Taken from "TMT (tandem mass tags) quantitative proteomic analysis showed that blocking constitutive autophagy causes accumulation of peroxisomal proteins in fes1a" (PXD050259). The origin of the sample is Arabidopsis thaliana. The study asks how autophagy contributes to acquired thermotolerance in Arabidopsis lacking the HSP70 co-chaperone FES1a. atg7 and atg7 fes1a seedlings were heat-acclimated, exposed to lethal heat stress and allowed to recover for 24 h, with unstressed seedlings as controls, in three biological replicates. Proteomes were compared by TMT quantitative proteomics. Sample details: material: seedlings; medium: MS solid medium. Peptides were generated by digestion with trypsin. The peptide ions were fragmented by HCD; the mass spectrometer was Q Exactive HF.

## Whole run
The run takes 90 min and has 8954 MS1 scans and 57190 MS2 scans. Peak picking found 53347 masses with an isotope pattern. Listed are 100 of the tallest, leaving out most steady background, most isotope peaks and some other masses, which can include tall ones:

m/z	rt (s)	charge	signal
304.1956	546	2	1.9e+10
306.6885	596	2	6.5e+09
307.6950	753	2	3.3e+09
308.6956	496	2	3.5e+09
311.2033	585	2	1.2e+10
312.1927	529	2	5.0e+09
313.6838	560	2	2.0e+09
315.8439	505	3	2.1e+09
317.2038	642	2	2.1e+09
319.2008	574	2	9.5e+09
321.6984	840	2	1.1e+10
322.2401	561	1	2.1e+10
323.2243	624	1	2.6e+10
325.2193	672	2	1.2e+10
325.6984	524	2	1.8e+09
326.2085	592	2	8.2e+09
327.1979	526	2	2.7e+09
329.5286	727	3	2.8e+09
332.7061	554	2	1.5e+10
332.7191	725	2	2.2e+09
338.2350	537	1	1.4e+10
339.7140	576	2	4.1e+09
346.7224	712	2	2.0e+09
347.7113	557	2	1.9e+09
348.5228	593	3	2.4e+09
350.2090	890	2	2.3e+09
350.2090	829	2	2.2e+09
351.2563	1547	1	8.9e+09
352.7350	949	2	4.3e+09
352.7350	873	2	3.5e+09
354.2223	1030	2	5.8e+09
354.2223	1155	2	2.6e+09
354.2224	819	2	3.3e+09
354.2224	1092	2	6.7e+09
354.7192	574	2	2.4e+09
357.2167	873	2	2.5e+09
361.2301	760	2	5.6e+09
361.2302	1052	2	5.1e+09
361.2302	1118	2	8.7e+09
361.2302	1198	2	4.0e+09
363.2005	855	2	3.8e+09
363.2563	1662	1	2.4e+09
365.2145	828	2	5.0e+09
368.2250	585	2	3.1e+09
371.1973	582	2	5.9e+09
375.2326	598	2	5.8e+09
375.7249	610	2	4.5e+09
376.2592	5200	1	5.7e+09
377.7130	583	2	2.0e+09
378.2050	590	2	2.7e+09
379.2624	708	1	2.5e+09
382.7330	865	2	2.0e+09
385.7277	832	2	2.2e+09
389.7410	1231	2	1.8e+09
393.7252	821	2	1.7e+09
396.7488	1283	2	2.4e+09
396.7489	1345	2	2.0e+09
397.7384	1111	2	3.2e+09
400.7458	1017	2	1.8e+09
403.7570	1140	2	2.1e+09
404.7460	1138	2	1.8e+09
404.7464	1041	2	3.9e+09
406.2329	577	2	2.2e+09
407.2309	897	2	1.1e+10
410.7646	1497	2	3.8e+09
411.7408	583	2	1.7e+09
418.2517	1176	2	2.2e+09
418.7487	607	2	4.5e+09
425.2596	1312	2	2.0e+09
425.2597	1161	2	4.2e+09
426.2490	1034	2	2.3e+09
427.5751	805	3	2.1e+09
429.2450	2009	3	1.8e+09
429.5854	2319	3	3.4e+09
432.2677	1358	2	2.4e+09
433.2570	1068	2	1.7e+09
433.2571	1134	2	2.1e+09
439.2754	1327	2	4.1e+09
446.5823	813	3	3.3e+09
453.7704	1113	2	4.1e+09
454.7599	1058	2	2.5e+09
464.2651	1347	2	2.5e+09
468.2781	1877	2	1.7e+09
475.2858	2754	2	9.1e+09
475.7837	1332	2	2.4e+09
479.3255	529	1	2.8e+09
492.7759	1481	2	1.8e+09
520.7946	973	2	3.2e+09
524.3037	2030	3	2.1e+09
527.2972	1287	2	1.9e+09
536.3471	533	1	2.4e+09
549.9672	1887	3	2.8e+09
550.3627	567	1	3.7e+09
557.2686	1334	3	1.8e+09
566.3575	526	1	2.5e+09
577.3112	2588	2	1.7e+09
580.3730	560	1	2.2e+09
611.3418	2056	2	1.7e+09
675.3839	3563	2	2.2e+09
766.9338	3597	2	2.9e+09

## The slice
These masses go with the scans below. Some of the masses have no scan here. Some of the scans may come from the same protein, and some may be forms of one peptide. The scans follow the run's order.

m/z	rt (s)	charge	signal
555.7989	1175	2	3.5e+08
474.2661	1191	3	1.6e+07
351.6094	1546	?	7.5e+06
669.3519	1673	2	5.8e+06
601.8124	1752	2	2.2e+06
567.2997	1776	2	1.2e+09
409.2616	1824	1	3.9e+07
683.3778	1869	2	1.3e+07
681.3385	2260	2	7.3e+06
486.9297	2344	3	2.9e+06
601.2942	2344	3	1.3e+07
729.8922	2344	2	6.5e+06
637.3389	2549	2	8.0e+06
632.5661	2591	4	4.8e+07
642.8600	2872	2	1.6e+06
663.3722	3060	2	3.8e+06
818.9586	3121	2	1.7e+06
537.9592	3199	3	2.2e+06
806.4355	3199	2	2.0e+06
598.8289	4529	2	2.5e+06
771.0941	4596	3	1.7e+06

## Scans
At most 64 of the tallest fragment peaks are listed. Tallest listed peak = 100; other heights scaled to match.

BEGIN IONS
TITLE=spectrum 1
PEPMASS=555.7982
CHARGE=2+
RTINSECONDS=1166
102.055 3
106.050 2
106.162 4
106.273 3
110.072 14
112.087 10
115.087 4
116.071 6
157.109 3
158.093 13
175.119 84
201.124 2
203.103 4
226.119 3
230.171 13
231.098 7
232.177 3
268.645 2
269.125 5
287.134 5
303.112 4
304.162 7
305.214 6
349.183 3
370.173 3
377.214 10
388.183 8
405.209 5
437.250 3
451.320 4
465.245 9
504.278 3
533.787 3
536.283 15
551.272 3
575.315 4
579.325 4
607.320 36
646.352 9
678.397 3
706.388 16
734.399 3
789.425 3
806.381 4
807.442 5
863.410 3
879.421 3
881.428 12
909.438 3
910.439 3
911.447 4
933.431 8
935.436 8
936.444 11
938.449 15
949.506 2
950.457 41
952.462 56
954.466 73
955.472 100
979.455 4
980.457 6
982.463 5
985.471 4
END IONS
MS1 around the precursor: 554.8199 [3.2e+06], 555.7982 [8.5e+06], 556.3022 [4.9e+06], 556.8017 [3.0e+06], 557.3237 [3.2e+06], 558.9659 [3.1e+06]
Interpreted peaks:
| m/z | ion |
|---|---|
| 175.12 | y1 +R |
| 304.16 | y2 +E |
| 405.21 | y3 +T |
| 504.28 | y4 +V |
| 575.32 | y5 +A |
| 646.35 | y6 +A |
| 465.25 | b1 +[+304.2071]-C[+57.0215] |
| 536.28 | b2 +A |
| 607.32 | b3 +A |
| 706.39 | b4 +V |
| 807.44 | b5 +T |
| 157.11 | y1-18 |
| 158.09 | y1-17 |
| 287.13 | y2-17 |
| 388.18 | y3-17 |
| 789.43 | b5-18 |
| 437.25 | a1 |
| 579.33 | a3 |
| 678.40 | a4 |
| 102.06 | E immonium |
| 112.09 | R-17 immonium |
| 305.21 | whole tag |
Top hit: [+304.2071]-C[+57.0215]AAVTER
Assignment confidence: secure
Source protein: Fructose-bisphosphate aldolase 8, cytosolic (FBA8, Q9LF98) (or a close relative)

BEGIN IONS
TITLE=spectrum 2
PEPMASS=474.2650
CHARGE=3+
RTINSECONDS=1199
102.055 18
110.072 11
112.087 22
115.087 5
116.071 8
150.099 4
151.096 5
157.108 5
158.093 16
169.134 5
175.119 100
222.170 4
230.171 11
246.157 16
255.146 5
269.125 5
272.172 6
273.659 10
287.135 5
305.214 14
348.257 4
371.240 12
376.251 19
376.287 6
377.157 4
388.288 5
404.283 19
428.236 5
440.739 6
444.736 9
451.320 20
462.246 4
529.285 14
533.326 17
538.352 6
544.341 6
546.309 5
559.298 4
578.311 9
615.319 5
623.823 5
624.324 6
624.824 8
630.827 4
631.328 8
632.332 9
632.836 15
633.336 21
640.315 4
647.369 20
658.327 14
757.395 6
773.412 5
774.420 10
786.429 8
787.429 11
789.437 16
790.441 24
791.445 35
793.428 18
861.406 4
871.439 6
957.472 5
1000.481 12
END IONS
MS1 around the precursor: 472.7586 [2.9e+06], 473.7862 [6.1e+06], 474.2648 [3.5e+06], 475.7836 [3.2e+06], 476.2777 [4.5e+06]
Interpreted peaks:
| m/z | ion |
|---|---|
| 175.12 | y1 +R |
| 546.31 | y4 +TNR |
| 273.66 | y4^2+ |
| 774.42 | y6 +VE |
| 444.74 | y7^2+ +N |
| 404.28 | b1 +[+304.2071]-V |
| 533.33 | b2 +E |
| 647.37 | b3 +N |
| 157.11 | y1-18 |
| 158.09 | y1-17 |
| 428.24 | y3-17 |
| 529.29 | y4-17 |
| 658.33 | y5-17 |
| 757.40 | y6-17 |
| 871.44 | y7-17 |
| 1000.48 | y8-17 |
| 376.29 | a1 |
| 102.06 | E immonium |
| 112.09 | R-17 immonium |
| 305.21 | whole tag |
Top hit: [+304.2071]-VENVETNRR
Assignment confidence: secure
Source protein: Fructose-bisphosphate aldolase 8, cytosolic (FBA8, Q9LF98)

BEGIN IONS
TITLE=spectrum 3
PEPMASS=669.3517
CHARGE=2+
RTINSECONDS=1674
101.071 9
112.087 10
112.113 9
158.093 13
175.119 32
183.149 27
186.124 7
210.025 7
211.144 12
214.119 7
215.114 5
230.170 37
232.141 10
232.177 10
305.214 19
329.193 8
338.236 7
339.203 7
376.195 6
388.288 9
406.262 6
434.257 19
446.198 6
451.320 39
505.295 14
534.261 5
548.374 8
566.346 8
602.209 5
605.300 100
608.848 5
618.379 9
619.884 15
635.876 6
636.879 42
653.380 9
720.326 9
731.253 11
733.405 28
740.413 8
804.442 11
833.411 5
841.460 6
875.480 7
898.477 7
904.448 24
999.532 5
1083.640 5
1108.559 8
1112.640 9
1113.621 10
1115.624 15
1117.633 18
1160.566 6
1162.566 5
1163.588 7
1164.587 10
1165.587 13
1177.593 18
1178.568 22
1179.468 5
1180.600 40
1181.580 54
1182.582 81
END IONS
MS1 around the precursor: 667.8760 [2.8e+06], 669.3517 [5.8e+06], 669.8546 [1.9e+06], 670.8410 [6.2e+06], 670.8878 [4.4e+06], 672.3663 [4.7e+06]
Interpreted peaks:
| m/z | ion |
|---|---|
| 175.12 | y1 +R |
| 232.14 | y2 +G |
| 376.20 | y4 +GS |
| 534.26 | y6 +AS |
| 605.30 | y7 +A |
| 720.33 | y8 +D |
| 833.41 | y9 +I |
| 904.45 | y10 +A |
| 434.26 | b1 +[+304.2071]-E |
| 505.30 | b2 +A |
| 618.38 | b3 +I |
| 733.41 | b4 +D |
| 804.44 | b5 +A |
| 875.48 | b6 +A |
| 1163.59 | b10 |
| 158.09 | y1-17 |
| 215.11 | y2-17 |
| 446.20 | y5-17 |
| 406.26 | a1 |
| 112.09 | R-17 immonium |
| 305.21 | whole tag |
| 1164.59 | b10 isotope |
| 1165.59 | b10 2nd isotope |
Top hit: [+304.2071]-EAIDAASGSGR
Assignment confidence: secure
Source protein: Probable pectinesterase/pectinesterase inhibitor 17 (PME17, O22149)

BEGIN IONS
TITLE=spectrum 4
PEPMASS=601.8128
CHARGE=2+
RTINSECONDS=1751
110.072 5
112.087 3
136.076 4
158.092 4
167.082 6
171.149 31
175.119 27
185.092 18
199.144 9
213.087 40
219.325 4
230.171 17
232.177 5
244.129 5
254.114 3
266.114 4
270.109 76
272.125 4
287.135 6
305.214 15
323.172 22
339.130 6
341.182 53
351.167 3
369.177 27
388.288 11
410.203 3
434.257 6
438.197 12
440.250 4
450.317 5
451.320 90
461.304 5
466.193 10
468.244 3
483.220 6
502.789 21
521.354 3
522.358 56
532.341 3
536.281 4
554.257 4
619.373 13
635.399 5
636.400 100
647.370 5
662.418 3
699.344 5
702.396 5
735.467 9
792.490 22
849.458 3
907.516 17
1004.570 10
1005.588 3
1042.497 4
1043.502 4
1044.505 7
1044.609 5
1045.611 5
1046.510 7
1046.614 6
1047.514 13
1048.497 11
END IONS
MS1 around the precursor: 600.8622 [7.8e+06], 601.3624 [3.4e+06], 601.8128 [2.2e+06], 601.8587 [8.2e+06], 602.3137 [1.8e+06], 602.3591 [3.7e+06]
Interpreted peaks: nothing assigned
Top hit: not identified

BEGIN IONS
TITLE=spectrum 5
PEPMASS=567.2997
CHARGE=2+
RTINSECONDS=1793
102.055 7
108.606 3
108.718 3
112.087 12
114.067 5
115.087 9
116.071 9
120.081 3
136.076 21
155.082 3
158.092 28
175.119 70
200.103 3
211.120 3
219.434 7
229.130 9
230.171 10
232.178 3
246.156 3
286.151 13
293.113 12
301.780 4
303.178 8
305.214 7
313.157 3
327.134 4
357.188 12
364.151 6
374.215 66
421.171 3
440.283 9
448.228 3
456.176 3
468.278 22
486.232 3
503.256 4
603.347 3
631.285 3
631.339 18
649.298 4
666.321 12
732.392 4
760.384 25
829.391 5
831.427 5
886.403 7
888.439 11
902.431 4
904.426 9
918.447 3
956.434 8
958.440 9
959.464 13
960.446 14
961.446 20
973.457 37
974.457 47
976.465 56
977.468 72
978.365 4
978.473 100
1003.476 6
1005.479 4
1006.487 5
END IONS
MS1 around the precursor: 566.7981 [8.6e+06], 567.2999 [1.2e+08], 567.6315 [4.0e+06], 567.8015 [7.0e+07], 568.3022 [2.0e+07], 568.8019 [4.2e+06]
Interpreted peaks:
| m/z | ion |
|---|---|
| 175.12 | y1 +R |
| 246.16 | y2 +A |
| 303.18 | y3 +G |
| 374.22 | y4 +A |
| 503.26 | y5 +E |
| 666.32 | y6 +Y |
| 468.28 | b1 +[+304.2071]-Y |
| 631.34 | b2 +Y |
| 760.38 | b3 +E |
| 831.43 | b4 +A |
| 888.44 | b5 +G |
| 158.09 | y1-17 |
| 229.13 | y2-17 |
| 286.15 | y3-17 |
| 357.19 | y4-17 |
| 486.23 | y5-17 |
| 649.30 | y6-17 |
| 440.28 | a1 |
| 603.35 | a2 |
| 732.39 | a3 |
| 200.10 | int AGA |
| 293.11 | int YE |
| 364.15 | int YEA |
| 421.17 | int YEAG |
| 102.06 | E immonium |
| 112.09 | R-17 immonium |
| 136.08 | Y immonium |
| 305.21 | whole tag |
Top hit: [+304.2071]-YYEAGAR
Assignment confidence: secure
Source protein: Fructose-bisphosphate aldolase 8, cytosolic (FBA8, Q9LF98) (or a close relative)

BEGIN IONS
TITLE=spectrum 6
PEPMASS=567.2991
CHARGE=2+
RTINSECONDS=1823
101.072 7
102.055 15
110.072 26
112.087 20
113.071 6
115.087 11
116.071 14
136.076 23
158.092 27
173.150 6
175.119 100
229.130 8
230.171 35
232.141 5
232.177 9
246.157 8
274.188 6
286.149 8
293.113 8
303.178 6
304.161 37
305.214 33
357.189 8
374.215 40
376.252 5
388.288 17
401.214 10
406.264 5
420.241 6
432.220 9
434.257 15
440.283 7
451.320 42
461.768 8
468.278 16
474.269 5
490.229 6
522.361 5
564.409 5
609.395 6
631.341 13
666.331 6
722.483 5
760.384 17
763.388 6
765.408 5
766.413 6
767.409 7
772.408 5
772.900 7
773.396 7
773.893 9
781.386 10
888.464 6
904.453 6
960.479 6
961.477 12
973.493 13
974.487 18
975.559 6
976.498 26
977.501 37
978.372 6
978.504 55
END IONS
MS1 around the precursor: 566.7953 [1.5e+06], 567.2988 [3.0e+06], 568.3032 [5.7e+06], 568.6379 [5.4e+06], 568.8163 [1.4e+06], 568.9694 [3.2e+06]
Same precursor as scan 5. Shared peaks include scan 5's b1, b2, b3, y1, y2, y3 and y4.
Interpreted peaks:
| m/z | ion |
|---|---|
| 175.12 | y1 +R |
| 246.16 | y2 +A |
| 303.18 | y3 +G |
| 374.22 | y4 +A |
| 468.28 | b1 +[+304.2071]-Y |
| 631.34 | b2 +Y |
| 760.38 | b3 +E |
| 158.09 | y1-17 |
| 229.13 | y2-17 |
| 286.15 | y3-17 |
| 357.19 | y4-17 |
| 440.28 | a1 |
| 102.06 | E immonium |
| 112.09 | R-17 immonium |
| 136.08 | Y immonium |
| 305.21 | whole tag |
Top hit: [+304.2071]-YYEAGAR
Assignment confidence: secure
Source protein: Fructose-bisphosphate aldolase 8, cytosolic (FBA8, Q9LF98) (or a close relative)

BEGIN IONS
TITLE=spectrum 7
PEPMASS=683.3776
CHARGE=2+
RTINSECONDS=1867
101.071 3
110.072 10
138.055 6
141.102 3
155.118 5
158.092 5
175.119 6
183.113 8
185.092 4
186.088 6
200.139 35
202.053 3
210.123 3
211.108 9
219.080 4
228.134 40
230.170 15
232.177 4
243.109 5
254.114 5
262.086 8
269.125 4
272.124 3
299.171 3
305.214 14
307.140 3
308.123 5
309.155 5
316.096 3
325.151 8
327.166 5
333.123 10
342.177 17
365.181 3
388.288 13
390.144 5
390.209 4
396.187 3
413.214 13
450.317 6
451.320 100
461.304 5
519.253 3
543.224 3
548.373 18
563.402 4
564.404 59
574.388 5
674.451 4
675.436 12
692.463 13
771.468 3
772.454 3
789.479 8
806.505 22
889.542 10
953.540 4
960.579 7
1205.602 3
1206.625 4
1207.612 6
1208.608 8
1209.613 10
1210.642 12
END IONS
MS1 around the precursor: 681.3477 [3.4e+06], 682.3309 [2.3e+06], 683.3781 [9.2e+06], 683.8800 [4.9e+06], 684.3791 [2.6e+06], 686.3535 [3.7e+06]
Interpreted peaks:
| m/z | ion |
|---|---|
| 451.32 | y1 +K[+304.2071] |
| 564.40 | y2 +L |
| 692.46 | y3 +Q |
| 806.51 | y4 +N |
| 953.54 | y5 +M[+15.9949] |
| 228.13 | b2 +NL |
| 342.18 | b3 +N |
| 413.21 | b4 +A |
| 674.45 | y3-18 |
| 675.44 | y3-17 |
| 789.48 | y4-17 |
| 889.54 | y5-64 |
| 960.58 | y6-64 |
| 210.12 | b2-18 |
| 211.11 | b2-17 |
| 325.15 | b3-17 |
| 396.19 | b4-17 |
| 543.22 | b5-17 |
| 200.14 | a2 |
| 158.09 | int NA-28 |
| 186.09 | int NA |
| 219.08 | int AM[+15.9949] |
| 243.11 | int NQ |
| 262.09 | int M[+15.9949]N |
| 299.17 | int LNA |
| 333.12 | int NAM[+15.9949] |
| 390.14 | int M[+15.9949]NQ |
| 101.07 | Q immonium |
| 305.21 | whole tag |
Top hit: NLNAM[+15.9949]NQLK[+304.2071]
Assignment confidence: secure
Source protein: Fructose-bisphosphate aldolase 8, cytosolic (FBA8, Q9LF98) (or a close relative)

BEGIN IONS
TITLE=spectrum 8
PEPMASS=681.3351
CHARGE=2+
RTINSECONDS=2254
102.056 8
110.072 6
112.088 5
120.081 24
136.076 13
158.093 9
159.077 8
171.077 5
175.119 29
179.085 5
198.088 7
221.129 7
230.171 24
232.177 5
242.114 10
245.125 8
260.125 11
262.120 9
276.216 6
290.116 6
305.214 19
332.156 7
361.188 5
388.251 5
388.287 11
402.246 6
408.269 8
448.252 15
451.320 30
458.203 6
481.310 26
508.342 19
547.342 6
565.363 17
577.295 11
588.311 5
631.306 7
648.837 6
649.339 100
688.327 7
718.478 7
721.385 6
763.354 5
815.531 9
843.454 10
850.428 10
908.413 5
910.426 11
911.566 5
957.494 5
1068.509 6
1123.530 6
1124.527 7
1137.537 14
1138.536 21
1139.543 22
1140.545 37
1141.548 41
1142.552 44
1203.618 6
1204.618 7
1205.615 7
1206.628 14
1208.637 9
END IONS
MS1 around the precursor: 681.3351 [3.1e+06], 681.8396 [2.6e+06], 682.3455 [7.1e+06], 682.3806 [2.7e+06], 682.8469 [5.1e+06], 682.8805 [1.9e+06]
Interpreted peaks:
| m/z | ion |
|---|---|
| 175.12 | y1 +R |
| 448.25 | y4 +VSS |
| 577.30 | y5 +E |
| 763.35 | y7 +GE |
| 910.43 | y8 +F |
| 158.09 | y1-17 |
| 245.13 | y2-17 |
| 332.16 | y3-17 |
| 688.33 | y6-18 |
| 721.39 | b4-64 |
| 850.43 | b5-64 |
| 649.34 | parent-64^2+ |
| 102.06 | E immonium |
| 112.09 | R-17 immonium |
| 120.08 | F immonium |
| 305.21 | whole tag |
Top hit: [+304.2071]-M[+15.9949]FGEEVSSR
Assignment confidence: secure
Source protein: Red chlorophyll catabolite reductase, chloroplastic (RCCR, Q8LDU4)

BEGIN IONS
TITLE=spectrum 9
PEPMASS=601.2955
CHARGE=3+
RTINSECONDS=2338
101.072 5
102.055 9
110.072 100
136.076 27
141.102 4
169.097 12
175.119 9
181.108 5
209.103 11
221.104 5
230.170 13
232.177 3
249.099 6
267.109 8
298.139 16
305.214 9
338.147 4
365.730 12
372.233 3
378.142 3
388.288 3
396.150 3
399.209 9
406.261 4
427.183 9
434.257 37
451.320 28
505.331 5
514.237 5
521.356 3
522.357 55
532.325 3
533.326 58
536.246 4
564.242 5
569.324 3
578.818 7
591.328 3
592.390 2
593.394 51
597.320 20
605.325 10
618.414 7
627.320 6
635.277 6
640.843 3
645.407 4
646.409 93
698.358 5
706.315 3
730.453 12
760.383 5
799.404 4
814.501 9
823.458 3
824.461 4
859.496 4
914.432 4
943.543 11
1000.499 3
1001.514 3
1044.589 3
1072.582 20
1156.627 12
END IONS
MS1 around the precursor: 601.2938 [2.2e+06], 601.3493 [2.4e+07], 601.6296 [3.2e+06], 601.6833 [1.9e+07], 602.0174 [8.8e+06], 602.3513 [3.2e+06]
Interpreted peaks:
| m/z | ion |
|---|---|
| 175.12 | y1 +R |
| 399.21 | y3 +SH |
| 514.24 | y4 +D |
| 627.32 | y5 +L |
| 698.36 | y6 +A |
| 799.40 | y7 +T |
| 914.43 | y8 +D |
| 434.26 | b1 +[+304.2071]-E |
| 597.32 | b2 +Y |
| 760.38 | b3 +Y |
| 406.26 | a1 |
| 569.32 | a2 |
| 101.07 | Q immonium |
| 102.06 | E immonium |
| 110.07 | H immonium |
| 136.08 | Y immonium |
| 305.21 | whole tag |
Top hit: [+304.2071]-EYYQDTALDSHR
Assignment confidence: secure
Source protein: Red chlorophyll catabolite reductase, chloroplastic (RCCR, Q8LDU4)
Likely interfering peptide: [+304.2071]-EVIPAEEHAAK[+304.2071] (3+), giving y1 451.32, y2 522.36, b2 533.33, y3 593.39, b3 646.41, y4 730.45, b5 814.50, y5 859.50, b6 943.54, b7 1072.58, y8 1156.63

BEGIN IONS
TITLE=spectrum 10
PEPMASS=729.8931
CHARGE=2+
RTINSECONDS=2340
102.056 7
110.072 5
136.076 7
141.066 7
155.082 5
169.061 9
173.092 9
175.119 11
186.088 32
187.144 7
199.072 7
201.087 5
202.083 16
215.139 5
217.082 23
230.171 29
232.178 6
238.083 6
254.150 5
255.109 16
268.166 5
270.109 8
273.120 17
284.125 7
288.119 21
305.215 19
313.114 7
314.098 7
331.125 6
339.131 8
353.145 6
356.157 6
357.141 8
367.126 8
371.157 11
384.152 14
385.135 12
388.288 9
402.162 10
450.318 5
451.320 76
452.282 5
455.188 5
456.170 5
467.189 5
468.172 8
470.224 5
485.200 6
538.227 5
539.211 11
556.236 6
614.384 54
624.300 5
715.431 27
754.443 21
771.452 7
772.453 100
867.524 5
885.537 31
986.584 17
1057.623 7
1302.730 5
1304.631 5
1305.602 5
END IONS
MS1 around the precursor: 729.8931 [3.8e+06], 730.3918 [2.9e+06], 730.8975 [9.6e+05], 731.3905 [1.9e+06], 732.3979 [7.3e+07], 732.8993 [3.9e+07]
Interpreted peaks:
| m/z | ion |
|---|---|
| 451.32 | y1 +K[+304.2071] |
| 614.38 | y2 +Y |
| 715.43 | y3 +T |
| 772.45 | y4 +G |
| 885.54 | y5 +L |
| 986.58 | y6 +T |
| 1057.62 | y7 +A |
| 186.09 | b2 +AN |
| 273.12 | b3 +S |
| 402.16 | b4 +E |
| 754.44 | y4-18 |
| 867.52 | y5-18 |
| 169.06 | b2-17 |
| 255.11 | b3-18 |
| 384.15 | b4-18 |
| 385.14 | b4-17 |
| 455.19 | b5-18 |
| 456.17 | b5-17 |
| 556.24 | b6-18 |
| 155.08 | int AT-18 |
| 173.09 | int AT |
| 187.14 | int TL-28 |
| 199.07 | int SE-18 |
| 201.09 | int EA |
| 202.08 | int NS |
| 215.14 | int TL |
| 217.08 | int SE |
| 270.11 | int SEA-18 |
| 288.12 | int SEA |
| 313.11 | int NSE-18 |
| 331.13 | int NSE |
| 102.06 | E immonium |
| 136.08 | Y immonium |
| 305.22 | whole tag |
Top hit: ANSEATLGTYK[+304.2071]
Assignment confidence: secure
Source protein: Fructose-bisphosphate aldolase 8, cytosolic (FBA8, Q9LF98)

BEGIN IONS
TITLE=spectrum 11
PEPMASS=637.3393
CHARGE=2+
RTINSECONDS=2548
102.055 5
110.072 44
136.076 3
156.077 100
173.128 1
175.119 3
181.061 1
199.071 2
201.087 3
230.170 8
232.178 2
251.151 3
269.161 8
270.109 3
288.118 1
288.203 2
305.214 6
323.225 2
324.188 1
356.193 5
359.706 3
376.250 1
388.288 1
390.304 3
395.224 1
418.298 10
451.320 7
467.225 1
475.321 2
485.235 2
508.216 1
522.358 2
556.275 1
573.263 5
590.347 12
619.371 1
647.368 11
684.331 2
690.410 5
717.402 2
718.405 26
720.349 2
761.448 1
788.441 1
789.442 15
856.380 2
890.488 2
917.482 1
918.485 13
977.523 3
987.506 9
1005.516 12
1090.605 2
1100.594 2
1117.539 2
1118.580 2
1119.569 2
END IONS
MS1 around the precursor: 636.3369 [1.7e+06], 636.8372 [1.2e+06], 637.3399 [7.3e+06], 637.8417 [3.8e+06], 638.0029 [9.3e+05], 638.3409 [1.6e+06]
Interpreted peaks:
| m/z | ion |
|---|---|
| 156.08 | y1 +H |
| 269.16 | y2 +L |
| 356.19 | y3 +S |
| 485.24 | y4 +E |
| 556.28 | y5 +A |
| 684.33 | y7 +GA |
| 856.38 | y9 +GD |
| 418.30 | b1 +[+304.2071]-L |
| 475.32 | b2 +G |
| 590.35 | b3 +D |
| 647.37 | b4 +G |
| 718.41 | b5 +A |
| 789.44 | b6 +A |
| 918.49 | b7 +E |
| 1005.52 | b8 +S |
| 251.15 | y2-18 |
| 467.23 | y4-18 |
| 987.51 | b8-18 |
| 1100.59 | b9-18 |
| 390.30 | a1 |
| 619.37 | a4 |
| 690.41 | a5 |
| 761.45 | a6 |
| 890.49 | a7 |
| 977.52 | a8 |
| 201.09 | int AE |
| 270.11 | int AES-18 |
| 288.12 | int AES |
| 102.06 | E immonium |
| 110.07 | H immonium |
| 305.21 | whole tag |
Top hit: [+304.2071]-LGDGAAESLH
Assignment confidence: secure
Source protein: Fructose-bisphosphate aldolase 8, cytosolic (FBA8, Q9LF98)

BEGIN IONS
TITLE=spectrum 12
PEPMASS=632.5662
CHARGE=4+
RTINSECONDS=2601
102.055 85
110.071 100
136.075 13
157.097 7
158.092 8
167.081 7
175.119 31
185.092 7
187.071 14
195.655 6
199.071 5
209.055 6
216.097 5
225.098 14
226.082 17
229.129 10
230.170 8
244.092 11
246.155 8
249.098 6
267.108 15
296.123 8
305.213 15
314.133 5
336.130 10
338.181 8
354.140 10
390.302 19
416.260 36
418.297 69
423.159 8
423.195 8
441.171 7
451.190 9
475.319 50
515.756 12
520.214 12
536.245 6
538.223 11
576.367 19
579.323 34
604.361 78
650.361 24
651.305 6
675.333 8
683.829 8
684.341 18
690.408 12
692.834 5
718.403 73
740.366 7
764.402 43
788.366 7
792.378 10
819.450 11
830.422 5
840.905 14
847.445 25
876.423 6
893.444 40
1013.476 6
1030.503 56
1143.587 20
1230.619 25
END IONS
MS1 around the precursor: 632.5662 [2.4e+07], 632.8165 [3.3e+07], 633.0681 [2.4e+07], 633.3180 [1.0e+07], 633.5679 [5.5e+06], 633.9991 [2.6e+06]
Interpreted peaks:
| m/z | ion |
|---|---|
| 175.12 | y1 +R |
| 246.16 | y2 +A |
| 416.26 | y4 +GL |
| 579.32 | y5 +Y |
| 650.36 | y6 +A |
| 764.40 | y7 +N |
| 893.44 | y8 +E |
| 1030.50 | y9 +H |
| 515.76 | y9^2+ |
| 1143.59 | y10 +I |
| 1230.62 | y11 +S |
| 684.34 | y12^2+ +H |
| 792.38 | y14^2+ +SE |
| 840.91 | y15^2+ +P |
| 418.30 | b1 +[+304.2071]-I |
| 475.32 | b2 +G |
| 604.36 | b3 +E |
| 718.40 | b4 +N |
| 847.45 | b5 +E |
| 692.83 | b10^2+ |
| 158.09 | y1-17 |
| 229.13 | y2-17 |
| 876.42 | y8-17 |
| 1013.48 | y9-17 |
| 675.33 | y12-18^2+ |
| 830.42 | b5-17 |
| 683.83 | b10-18^2+ |
| 740.37 | b11-18^2+ |
| 390.30 | a1 |
| 576.37 | a3 |
| 690.41 | a4 |
| 819.45 | a5 |
| 157.10 | int PS-28 |
| 167.08 | int PS-18 |
| 185.09 | int PS |
| 187.07 | int GE |
| 216.10 | int EN-28 |
| 225.10 | int HS |
| 226.08 | int EN-18 |
| 244.09 | int EN |
| 249.10 | int EH-18 |
| 267.11 | int EH |
| 296.12 | int EPS-18 |
| 314.13 | int EPS |
| 336.13 | int SEH-18 |
| 338.18 | int HSI |
| 354.14 | int SEH |
| 441.17 | int SEHS |
| 451.19 | int PSEH |
| 538.22 | int PSEHS |
| 651.31 | int PSEHSI |
| 102.06 | E immonium |
| 110.07 | H immonium |
| 136.08 | Y immonium |
| 305.21 | whole tag |
Top hit: [+304.2071]-IGENEPSEHSIHENAYGLAR
Assignment confidence: secure
Source protein: Fructose-bisphosphate aldolase 8, cytosolic (FBA8, Q9LF98)

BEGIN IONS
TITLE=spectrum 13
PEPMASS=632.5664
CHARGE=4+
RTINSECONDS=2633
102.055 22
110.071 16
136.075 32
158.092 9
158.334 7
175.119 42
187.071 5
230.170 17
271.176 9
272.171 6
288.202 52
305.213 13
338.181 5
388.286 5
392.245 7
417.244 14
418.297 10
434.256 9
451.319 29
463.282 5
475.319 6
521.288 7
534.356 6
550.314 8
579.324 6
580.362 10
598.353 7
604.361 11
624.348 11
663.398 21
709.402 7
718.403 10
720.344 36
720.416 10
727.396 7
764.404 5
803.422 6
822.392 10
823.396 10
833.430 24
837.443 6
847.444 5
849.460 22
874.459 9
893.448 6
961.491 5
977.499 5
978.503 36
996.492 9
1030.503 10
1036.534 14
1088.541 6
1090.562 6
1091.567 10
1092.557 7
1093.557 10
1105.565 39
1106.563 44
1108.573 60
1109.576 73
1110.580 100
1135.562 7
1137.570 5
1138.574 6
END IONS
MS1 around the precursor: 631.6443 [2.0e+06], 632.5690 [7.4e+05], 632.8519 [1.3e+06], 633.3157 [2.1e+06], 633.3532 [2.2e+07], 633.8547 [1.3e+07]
Same precursor as scan 12. The peaks in common include that scan's b3, b4, b5, y1, y5, y7, y8 and y9.
Interpreted peaks:
| m/z | ion |
|---|---|
| 175.12 | y1 +R |
| 579.32 | y5 |
| 764.40 | y7 +NA |
| 893.45 | y8 +E |
| 1030.50 | y9 +H |
| 418.30 | b1 +[+304.2071]-I |
| 475.32 | b2 +G |
| 604.36 | b3 +E |
| 718.40 | b4 +N |
| 847.44 | b5 +E |
| 158.09 | y1-17 |
| 102.06 | E immonium |
| 110.07 | H immonium |
| 136.08 | Y immonium |
| 305.21 | whole tag |
Top hit: [+304.2071]-IGENEPSEHSIHENAYGLAR
Assignment confidence: secure
Source protein: Fructose-bisphosphate aldolase 8, cytosolic (FBA8, Q9LF98)

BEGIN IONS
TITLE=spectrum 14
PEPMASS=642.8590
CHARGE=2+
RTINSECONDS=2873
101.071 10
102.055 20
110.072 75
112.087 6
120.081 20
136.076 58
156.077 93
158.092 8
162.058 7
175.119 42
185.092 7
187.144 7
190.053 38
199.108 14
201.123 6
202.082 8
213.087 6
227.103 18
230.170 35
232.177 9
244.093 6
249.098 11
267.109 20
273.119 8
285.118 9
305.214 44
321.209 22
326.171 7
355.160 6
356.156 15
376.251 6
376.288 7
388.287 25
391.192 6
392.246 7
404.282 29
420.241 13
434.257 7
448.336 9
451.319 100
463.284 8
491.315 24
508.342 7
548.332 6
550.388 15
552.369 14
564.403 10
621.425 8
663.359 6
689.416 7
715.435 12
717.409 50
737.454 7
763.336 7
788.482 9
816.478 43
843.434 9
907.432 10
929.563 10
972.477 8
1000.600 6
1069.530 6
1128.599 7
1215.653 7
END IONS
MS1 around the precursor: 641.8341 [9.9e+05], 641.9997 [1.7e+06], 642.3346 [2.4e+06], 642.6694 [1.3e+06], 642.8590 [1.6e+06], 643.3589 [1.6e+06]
Interpreted peaks:
| m/z | ion |
|---|---|
| 156.08 | y1 +H |
| 285.12 | y2 +E |
| 356.16 | y3 +A |
| 404.28 | b1 +[+304.2071]-V |
| 491.32 | b2 +S |
| 717.41 | b4 +PE |
| 816.48 | b5 +V |
| 929.56 | b6 +I |
| 1000.60 | b7 +A |
| 267.11 | y2-18 |
| 376.29 | a1 |
| 689.42 | a4 |
| 788.48 | a5 |
| 326.17 | int PEV |
| 102.06 | E immonium |
| 110.07 | H immonium |
| 305.21 | whole tag |
Top hit: [+304.2071]-VSPEVIAEH
Assignment confidence: secure
Source protein: Fructose-bisphosphate aldolase 8, cytosolic (FBA8, Q9LF98)

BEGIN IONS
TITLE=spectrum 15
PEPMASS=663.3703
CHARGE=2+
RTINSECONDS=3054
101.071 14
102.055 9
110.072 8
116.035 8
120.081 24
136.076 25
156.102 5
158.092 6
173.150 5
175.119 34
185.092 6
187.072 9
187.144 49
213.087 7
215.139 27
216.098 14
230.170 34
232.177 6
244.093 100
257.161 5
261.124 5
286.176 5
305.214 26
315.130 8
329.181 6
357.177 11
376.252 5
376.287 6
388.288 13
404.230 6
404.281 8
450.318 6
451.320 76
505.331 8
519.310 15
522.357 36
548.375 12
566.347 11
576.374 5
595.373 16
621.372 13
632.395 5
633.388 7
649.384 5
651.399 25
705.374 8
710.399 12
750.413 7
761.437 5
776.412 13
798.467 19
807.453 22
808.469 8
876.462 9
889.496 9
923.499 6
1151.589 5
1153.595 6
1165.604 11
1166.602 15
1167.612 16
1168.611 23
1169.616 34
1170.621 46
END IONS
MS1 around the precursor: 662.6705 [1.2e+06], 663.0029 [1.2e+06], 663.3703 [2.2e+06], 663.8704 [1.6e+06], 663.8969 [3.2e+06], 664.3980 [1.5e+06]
Interpreted peaks:
| m/z | ion |
|---|---|
| 175.12 | y1 +R |
| 621.37 | y5 |
| 750.41 | y6 +E |
| 376.25 | b1 +[+304.2071]-A |
| 705.37 | b4 +AQ[+0.9840]E |
| 776.41 | b5 +A |
| 889.50 | b6 +L |
| 158.09 | y1-17 |
| 257.16 | y2-17 |
| 102.06 | E immonium |
| 136.08 | Y immonium |
| 305.21 | whole tag |
Top hit: [+304.2071]-AAQ[+0.9840]EALYVR
Assignment confidence: probable
Source protein: Fructose-bisphosphate aldolase 8, cytosolic (FBA8, Q9LF98)

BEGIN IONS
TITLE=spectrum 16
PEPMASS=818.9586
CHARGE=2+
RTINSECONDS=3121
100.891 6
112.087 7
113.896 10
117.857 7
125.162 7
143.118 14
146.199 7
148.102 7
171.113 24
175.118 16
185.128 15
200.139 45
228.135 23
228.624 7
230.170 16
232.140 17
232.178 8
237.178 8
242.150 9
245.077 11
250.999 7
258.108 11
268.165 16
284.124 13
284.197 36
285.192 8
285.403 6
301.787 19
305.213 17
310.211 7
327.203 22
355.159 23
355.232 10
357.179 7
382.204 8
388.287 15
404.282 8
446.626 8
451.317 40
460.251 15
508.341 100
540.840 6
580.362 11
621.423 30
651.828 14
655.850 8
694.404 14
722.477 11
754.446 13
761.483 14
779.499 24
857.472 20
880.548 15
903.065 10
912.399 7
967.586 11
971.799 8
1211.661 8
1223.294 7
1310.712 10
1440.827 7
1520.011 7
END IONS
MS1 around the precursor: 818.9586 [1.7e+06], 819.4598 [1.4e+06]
Interpreted peaks:
| m/z | ion |
|---|---|
| 451.32 | y1 +K[+304.2071] |
| 508.34 | y2 +G |
| 621.42 | y3 +I |
| 722.48 | y4 +T |
| 779.50 | y5 +G |
| 880.55 | y6 +T |
| 967.59 | y7 +S |
| 1211.66 | y9 +DE |
| 171.11 | b2 +GI |
| 284.20 | b3 +L |
| 355.23 | b4 +A |
| 761.48 | y5-18 |
| 143.12 | a2 |
| 258.11 | int AAD |
| 305.21 | whole tag |
Top hit: GILAADESTGTIGK[+304.2071]
Assignment confidence: secure
Source protein: Fructose-bisphosphate aldolase 8, cytosolic (FBA8, Q9LF98) (or a close relative)

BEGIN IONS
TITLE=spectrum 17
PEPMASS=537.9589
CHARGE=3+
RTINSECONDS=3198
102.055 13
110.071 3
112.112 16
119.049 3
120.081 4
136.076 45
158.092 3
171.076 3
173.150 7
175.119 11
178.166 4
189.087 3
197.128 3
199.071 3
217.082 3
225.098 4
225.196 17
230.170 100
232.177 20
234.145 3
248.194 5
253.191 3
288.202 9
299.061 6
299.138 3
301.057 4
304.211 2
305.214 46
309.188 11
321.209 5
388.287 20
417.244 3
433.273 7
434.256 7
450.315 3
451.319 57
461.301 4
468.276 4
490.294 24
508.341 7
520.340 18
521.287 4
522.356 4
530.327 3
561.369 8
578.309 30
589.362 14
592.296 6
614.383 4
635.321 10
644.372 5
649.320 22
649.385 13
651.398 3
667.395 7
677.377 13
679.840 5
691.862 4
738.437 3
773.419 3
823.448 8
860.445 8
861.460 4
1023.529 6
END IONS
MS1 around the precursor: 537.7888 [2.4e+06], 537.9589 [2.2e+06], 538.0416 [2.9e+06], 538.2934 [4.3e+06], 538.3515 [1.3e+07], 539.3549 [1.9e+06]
Interpreted peaks:
| m/z | ion |
|---|---|
| 175.12 | y1 +R |
| 288.20 | y2 +I |
| 417.24 | y3 +E |
| 530.33 | y4 +L |
| 644.37 | y5 +N |
| 773.42 | y6 +E |
| 860.45 | y7 +S |
| 433.27 | b1 +[+304.2071]-Q |
| 490.29 | b2 +G |
| 589.36 | b3 +V |
| 158.09 | y1-17 |
| 561.37 | a3 |
| 102.06 | E immonium |
| 136.08 | Y immonium |
| 305.21 | whole tag |
Top hit: [+304.2071]-QGVYSENLEIR
Assignment confidence: secure
Source protein: Probable pectinesterase/pectinesterase inhibitor 17 (PME17, O22149)

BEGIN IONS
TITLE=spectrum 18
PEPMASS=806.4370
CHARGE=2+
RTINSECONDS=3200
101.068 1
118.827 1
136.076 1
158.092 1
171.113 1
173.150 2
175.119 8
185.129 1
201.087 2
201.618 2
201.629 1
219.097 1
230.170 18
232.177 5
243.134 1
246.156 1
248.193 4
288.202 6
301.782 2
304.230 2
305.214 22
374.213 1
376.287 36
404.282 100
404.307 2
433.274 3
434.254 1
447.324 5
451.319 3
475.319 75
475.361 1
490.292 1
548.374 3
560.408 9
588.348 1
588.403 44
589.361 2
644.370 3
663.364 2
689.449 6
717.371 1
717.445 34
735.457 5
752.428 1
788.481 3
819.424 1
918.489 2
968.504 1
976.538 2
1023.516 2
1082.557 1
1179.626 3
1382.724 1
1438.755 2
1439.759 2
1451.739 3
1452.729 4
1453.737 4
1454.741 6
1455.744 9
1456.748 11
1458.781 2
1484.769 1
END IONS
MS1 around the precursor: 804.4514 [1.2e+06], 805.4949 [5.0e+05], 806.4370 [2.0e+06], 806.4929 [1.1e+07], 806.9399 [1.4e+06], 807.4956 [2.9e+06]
The same neutral mass as scan 17, at another charge and at about the same time. Recurring here: scan 17's b1, b2, b3, y1, y2 and y5.
Interpreted peaks:
| m/z | ion |
|---|---|
| 175.12 | y1 +R |
| 288.20 | y2 +I |
| 644.37 | y5 +NLE |
| 1023.52 | y8 +YSE |
| 433.27 | b1 +[+304.2071]-Q |
| 490.29 | b2 +G |
| 589.36 | b3 +V |
| 752.43 | b4 +Y |
| 968.50 | b6 +SE |
| 1082.56 | b7 +N |
| 158.09 | y1-17 |
| 136.08 | Y immonium |
| 305.21 | whole tag |
Top hit: [+304.2071]-QGVYSENLEIR
Assignment confidence: probable
Source protein: Probable pectinesterase/pectinesterase inhibitor 17 (PME17, O22149)

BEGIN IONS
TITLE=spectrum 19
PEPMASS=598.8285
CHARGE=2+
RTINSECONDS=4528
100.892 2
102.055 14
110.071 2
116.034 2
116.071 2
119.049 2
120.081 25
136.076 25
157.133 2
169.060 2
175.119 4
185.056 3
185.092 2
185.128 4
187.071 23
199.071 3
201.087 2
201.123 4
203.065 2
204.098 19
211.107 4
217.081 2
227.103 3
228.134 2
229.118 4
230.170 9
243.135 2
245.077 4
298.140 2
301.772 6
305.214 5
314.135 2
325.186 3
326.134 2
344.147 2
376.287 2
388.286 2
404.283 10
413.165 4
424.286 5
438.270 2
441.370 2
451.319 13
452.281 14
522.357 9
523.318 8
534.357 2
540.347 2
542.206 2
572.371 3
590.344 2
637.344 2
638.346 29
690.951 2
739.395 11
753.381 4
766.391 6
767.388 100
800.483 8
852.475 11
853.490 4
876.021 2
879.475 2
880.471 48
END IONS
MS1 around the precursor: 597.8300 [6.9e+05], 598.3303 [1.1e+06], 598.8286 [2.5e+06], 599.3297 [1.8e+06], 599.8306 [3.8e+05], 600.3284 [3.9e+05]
Interpreted peaks:
| m/z | ion |
|---|---|
| 204.10 | y2 +AN |
| 452.28 | b1 +[+304.2071]-F |
| 523.32 | b2 +A |
| 638.35 | b3 +D |
| 767.39 | b4 +E |
| 880.47 | b5 +L |
| 116.03 | y1-17 |
| 187.07 | y2-17 |
| 424.29 | a1 |
| 739.40 | a4 |
| 852.48 | a5 |
| 157.13 | int IA-28 |
| 185.13 | int IA |
| 217.08 | int DE-28 |
| 243.14 | int EL |
| 245.08 | int DE |
| 102.06 | E immonium |
| 120.08 | F immonium |
| 305.21 | whole tag |
Top hit: [+304.2071]-FADELIAN
Assignment confidence: secure
Source protein: Fructose-bisphosphate aldolase 8, cytosolic (FBA8, Q9LF98) (or a close relative)

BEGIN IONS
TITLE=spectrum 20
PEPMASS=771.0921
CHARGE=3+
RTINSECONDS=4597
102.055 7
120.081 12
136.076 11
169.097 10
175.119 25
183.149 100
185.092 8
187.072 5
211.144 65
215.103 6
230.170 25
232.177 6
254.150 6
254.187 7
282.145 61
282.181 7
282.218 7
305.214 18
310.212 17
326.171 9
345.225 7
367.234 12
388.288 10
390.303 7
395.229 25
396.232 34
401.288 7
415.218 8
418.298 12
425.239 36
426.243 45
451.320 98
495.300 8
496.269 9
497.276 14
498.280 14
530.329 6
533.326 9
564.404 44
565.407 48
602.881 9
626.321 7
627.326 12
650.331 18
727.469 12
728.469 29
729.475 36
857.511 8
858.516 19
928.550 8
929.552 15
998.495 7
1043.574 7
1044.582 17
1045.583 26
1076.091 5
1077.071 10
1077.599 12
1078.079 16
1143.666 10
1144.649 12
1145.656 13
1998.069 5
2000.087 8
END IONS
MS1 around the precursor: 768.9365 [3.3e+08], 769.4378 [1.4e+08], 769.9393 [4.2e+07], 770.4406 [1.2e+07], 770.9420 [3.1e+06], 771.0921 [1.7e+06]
Interpreted peaks:
| m/z | ion |
|---|---|
| 175.12 | y1 +R |
| 401.29 | y3 +IL |
| 530.33 | y4 +E |
| 602.88 | y7^2+ +K[+304.2071]LE |
| 418.30 | b1 +[+304.2071]-I |
| 533.33 | b2 +D |
| 390.30 | a1 |
| 102.06 | E immonium |
| 305.21 | whole tag |
Top hit: [+304.2071]-IDAEEEDK[+304.2071]LEEILR via the M+1 peak
Assignment confidence: uncertain
Source protein: Red chlorophyll catabolite reductase, chloroplastic (RCCR, Q8LDU4), if the peptide is right

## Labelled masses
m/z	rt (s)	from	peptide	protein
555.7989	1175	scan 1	[+304.2071]-C[+57.0215]AAVTER	FBA8 (or a close relative)
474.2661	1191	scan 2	[+304.2071]-VENVETNRR	FBA8
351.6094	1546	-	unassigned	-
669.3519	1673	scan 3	[+304.2071]-EAIDAASGSGR	PME17
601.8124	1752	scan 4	unassigned	-
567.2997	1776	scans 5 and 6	[+304.2071]-YYEAGAR	FBA8 (or a close relative)
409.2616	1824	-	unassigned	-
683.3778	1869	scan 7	NLNAM[+15.9949]NQLK[+304.2071]	FBA8 (or a close relative)
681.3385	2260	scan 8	[+304.2071]-M[+15.9949]FGEEVSSR	RCCR
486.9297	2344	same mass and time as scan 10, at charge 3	ANSEATLGTYK[+304.2071]	FBA8
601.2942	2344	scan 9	[+304.2071]-EYYQDTALDSHR	RCCR
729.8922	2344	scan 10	ANSEATLGTYK[+304.2071]	FBA8
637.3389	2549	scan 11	[+304.2071]-LGDGAAESLH	FBA8
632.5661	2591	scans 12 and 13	[+304.2071]-IGENEPSEHSIHENAYGLAR	FBA8
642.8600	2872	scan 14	[+304.2071]-VSPEVIAEH	FBA8
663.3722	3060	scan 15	[+304.2071]-AAQ[+0.9840]EALYVR	FBA8
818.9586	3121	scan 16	GILAADESTGTIGK[+304.2071]	FBA8 (or a close relative)
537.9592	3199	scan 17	[+304.2071]-QGVYSENLEIR	PME17
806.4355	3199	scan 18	[+304.2071]-QGVYSENLEIR	PME17
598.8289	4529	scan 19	[+304.2071]-FADELIAN	FBA8 (or a close relative)
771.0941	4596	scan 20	[+304.2071]-IDAEEEDK[+304.2071]LEEILR via the M+1 peak (uncertain)	RCCR, if the peptide is right

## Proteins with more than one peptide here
- Scans 1, 2, 5, 6, 7, 10, 11, 12, 13, 14, 15, 16 and 19: 11 peptides of Fructose-bisphosphate aldolase 8, cytosolic (FBA8, Q9LF98). These scans cover residues 8-15, 25-38, 45-53, 133-139, 149-168, 197-203, 238-246, 277-285, 317-325, 328-338 and 343-352 of its 358 residues. 5 of the peptides could also come from a close relative.
- Scans 3, 17 and 18: 2 peptides of Probable pectinesterase/pectinesterase inhibitor 17 (PME17, O22149). These scans cover residues 222-232 and 239-249 of its 511 residues.
- Scans 8 and 9: 2 peptides of Red chlorophyll catabolite reductase, chloroplastic (RCCR, Q8LDU4). These scans cover residues 184-195 and 299-307 of its 319 residues. Scan 20 may belong here too.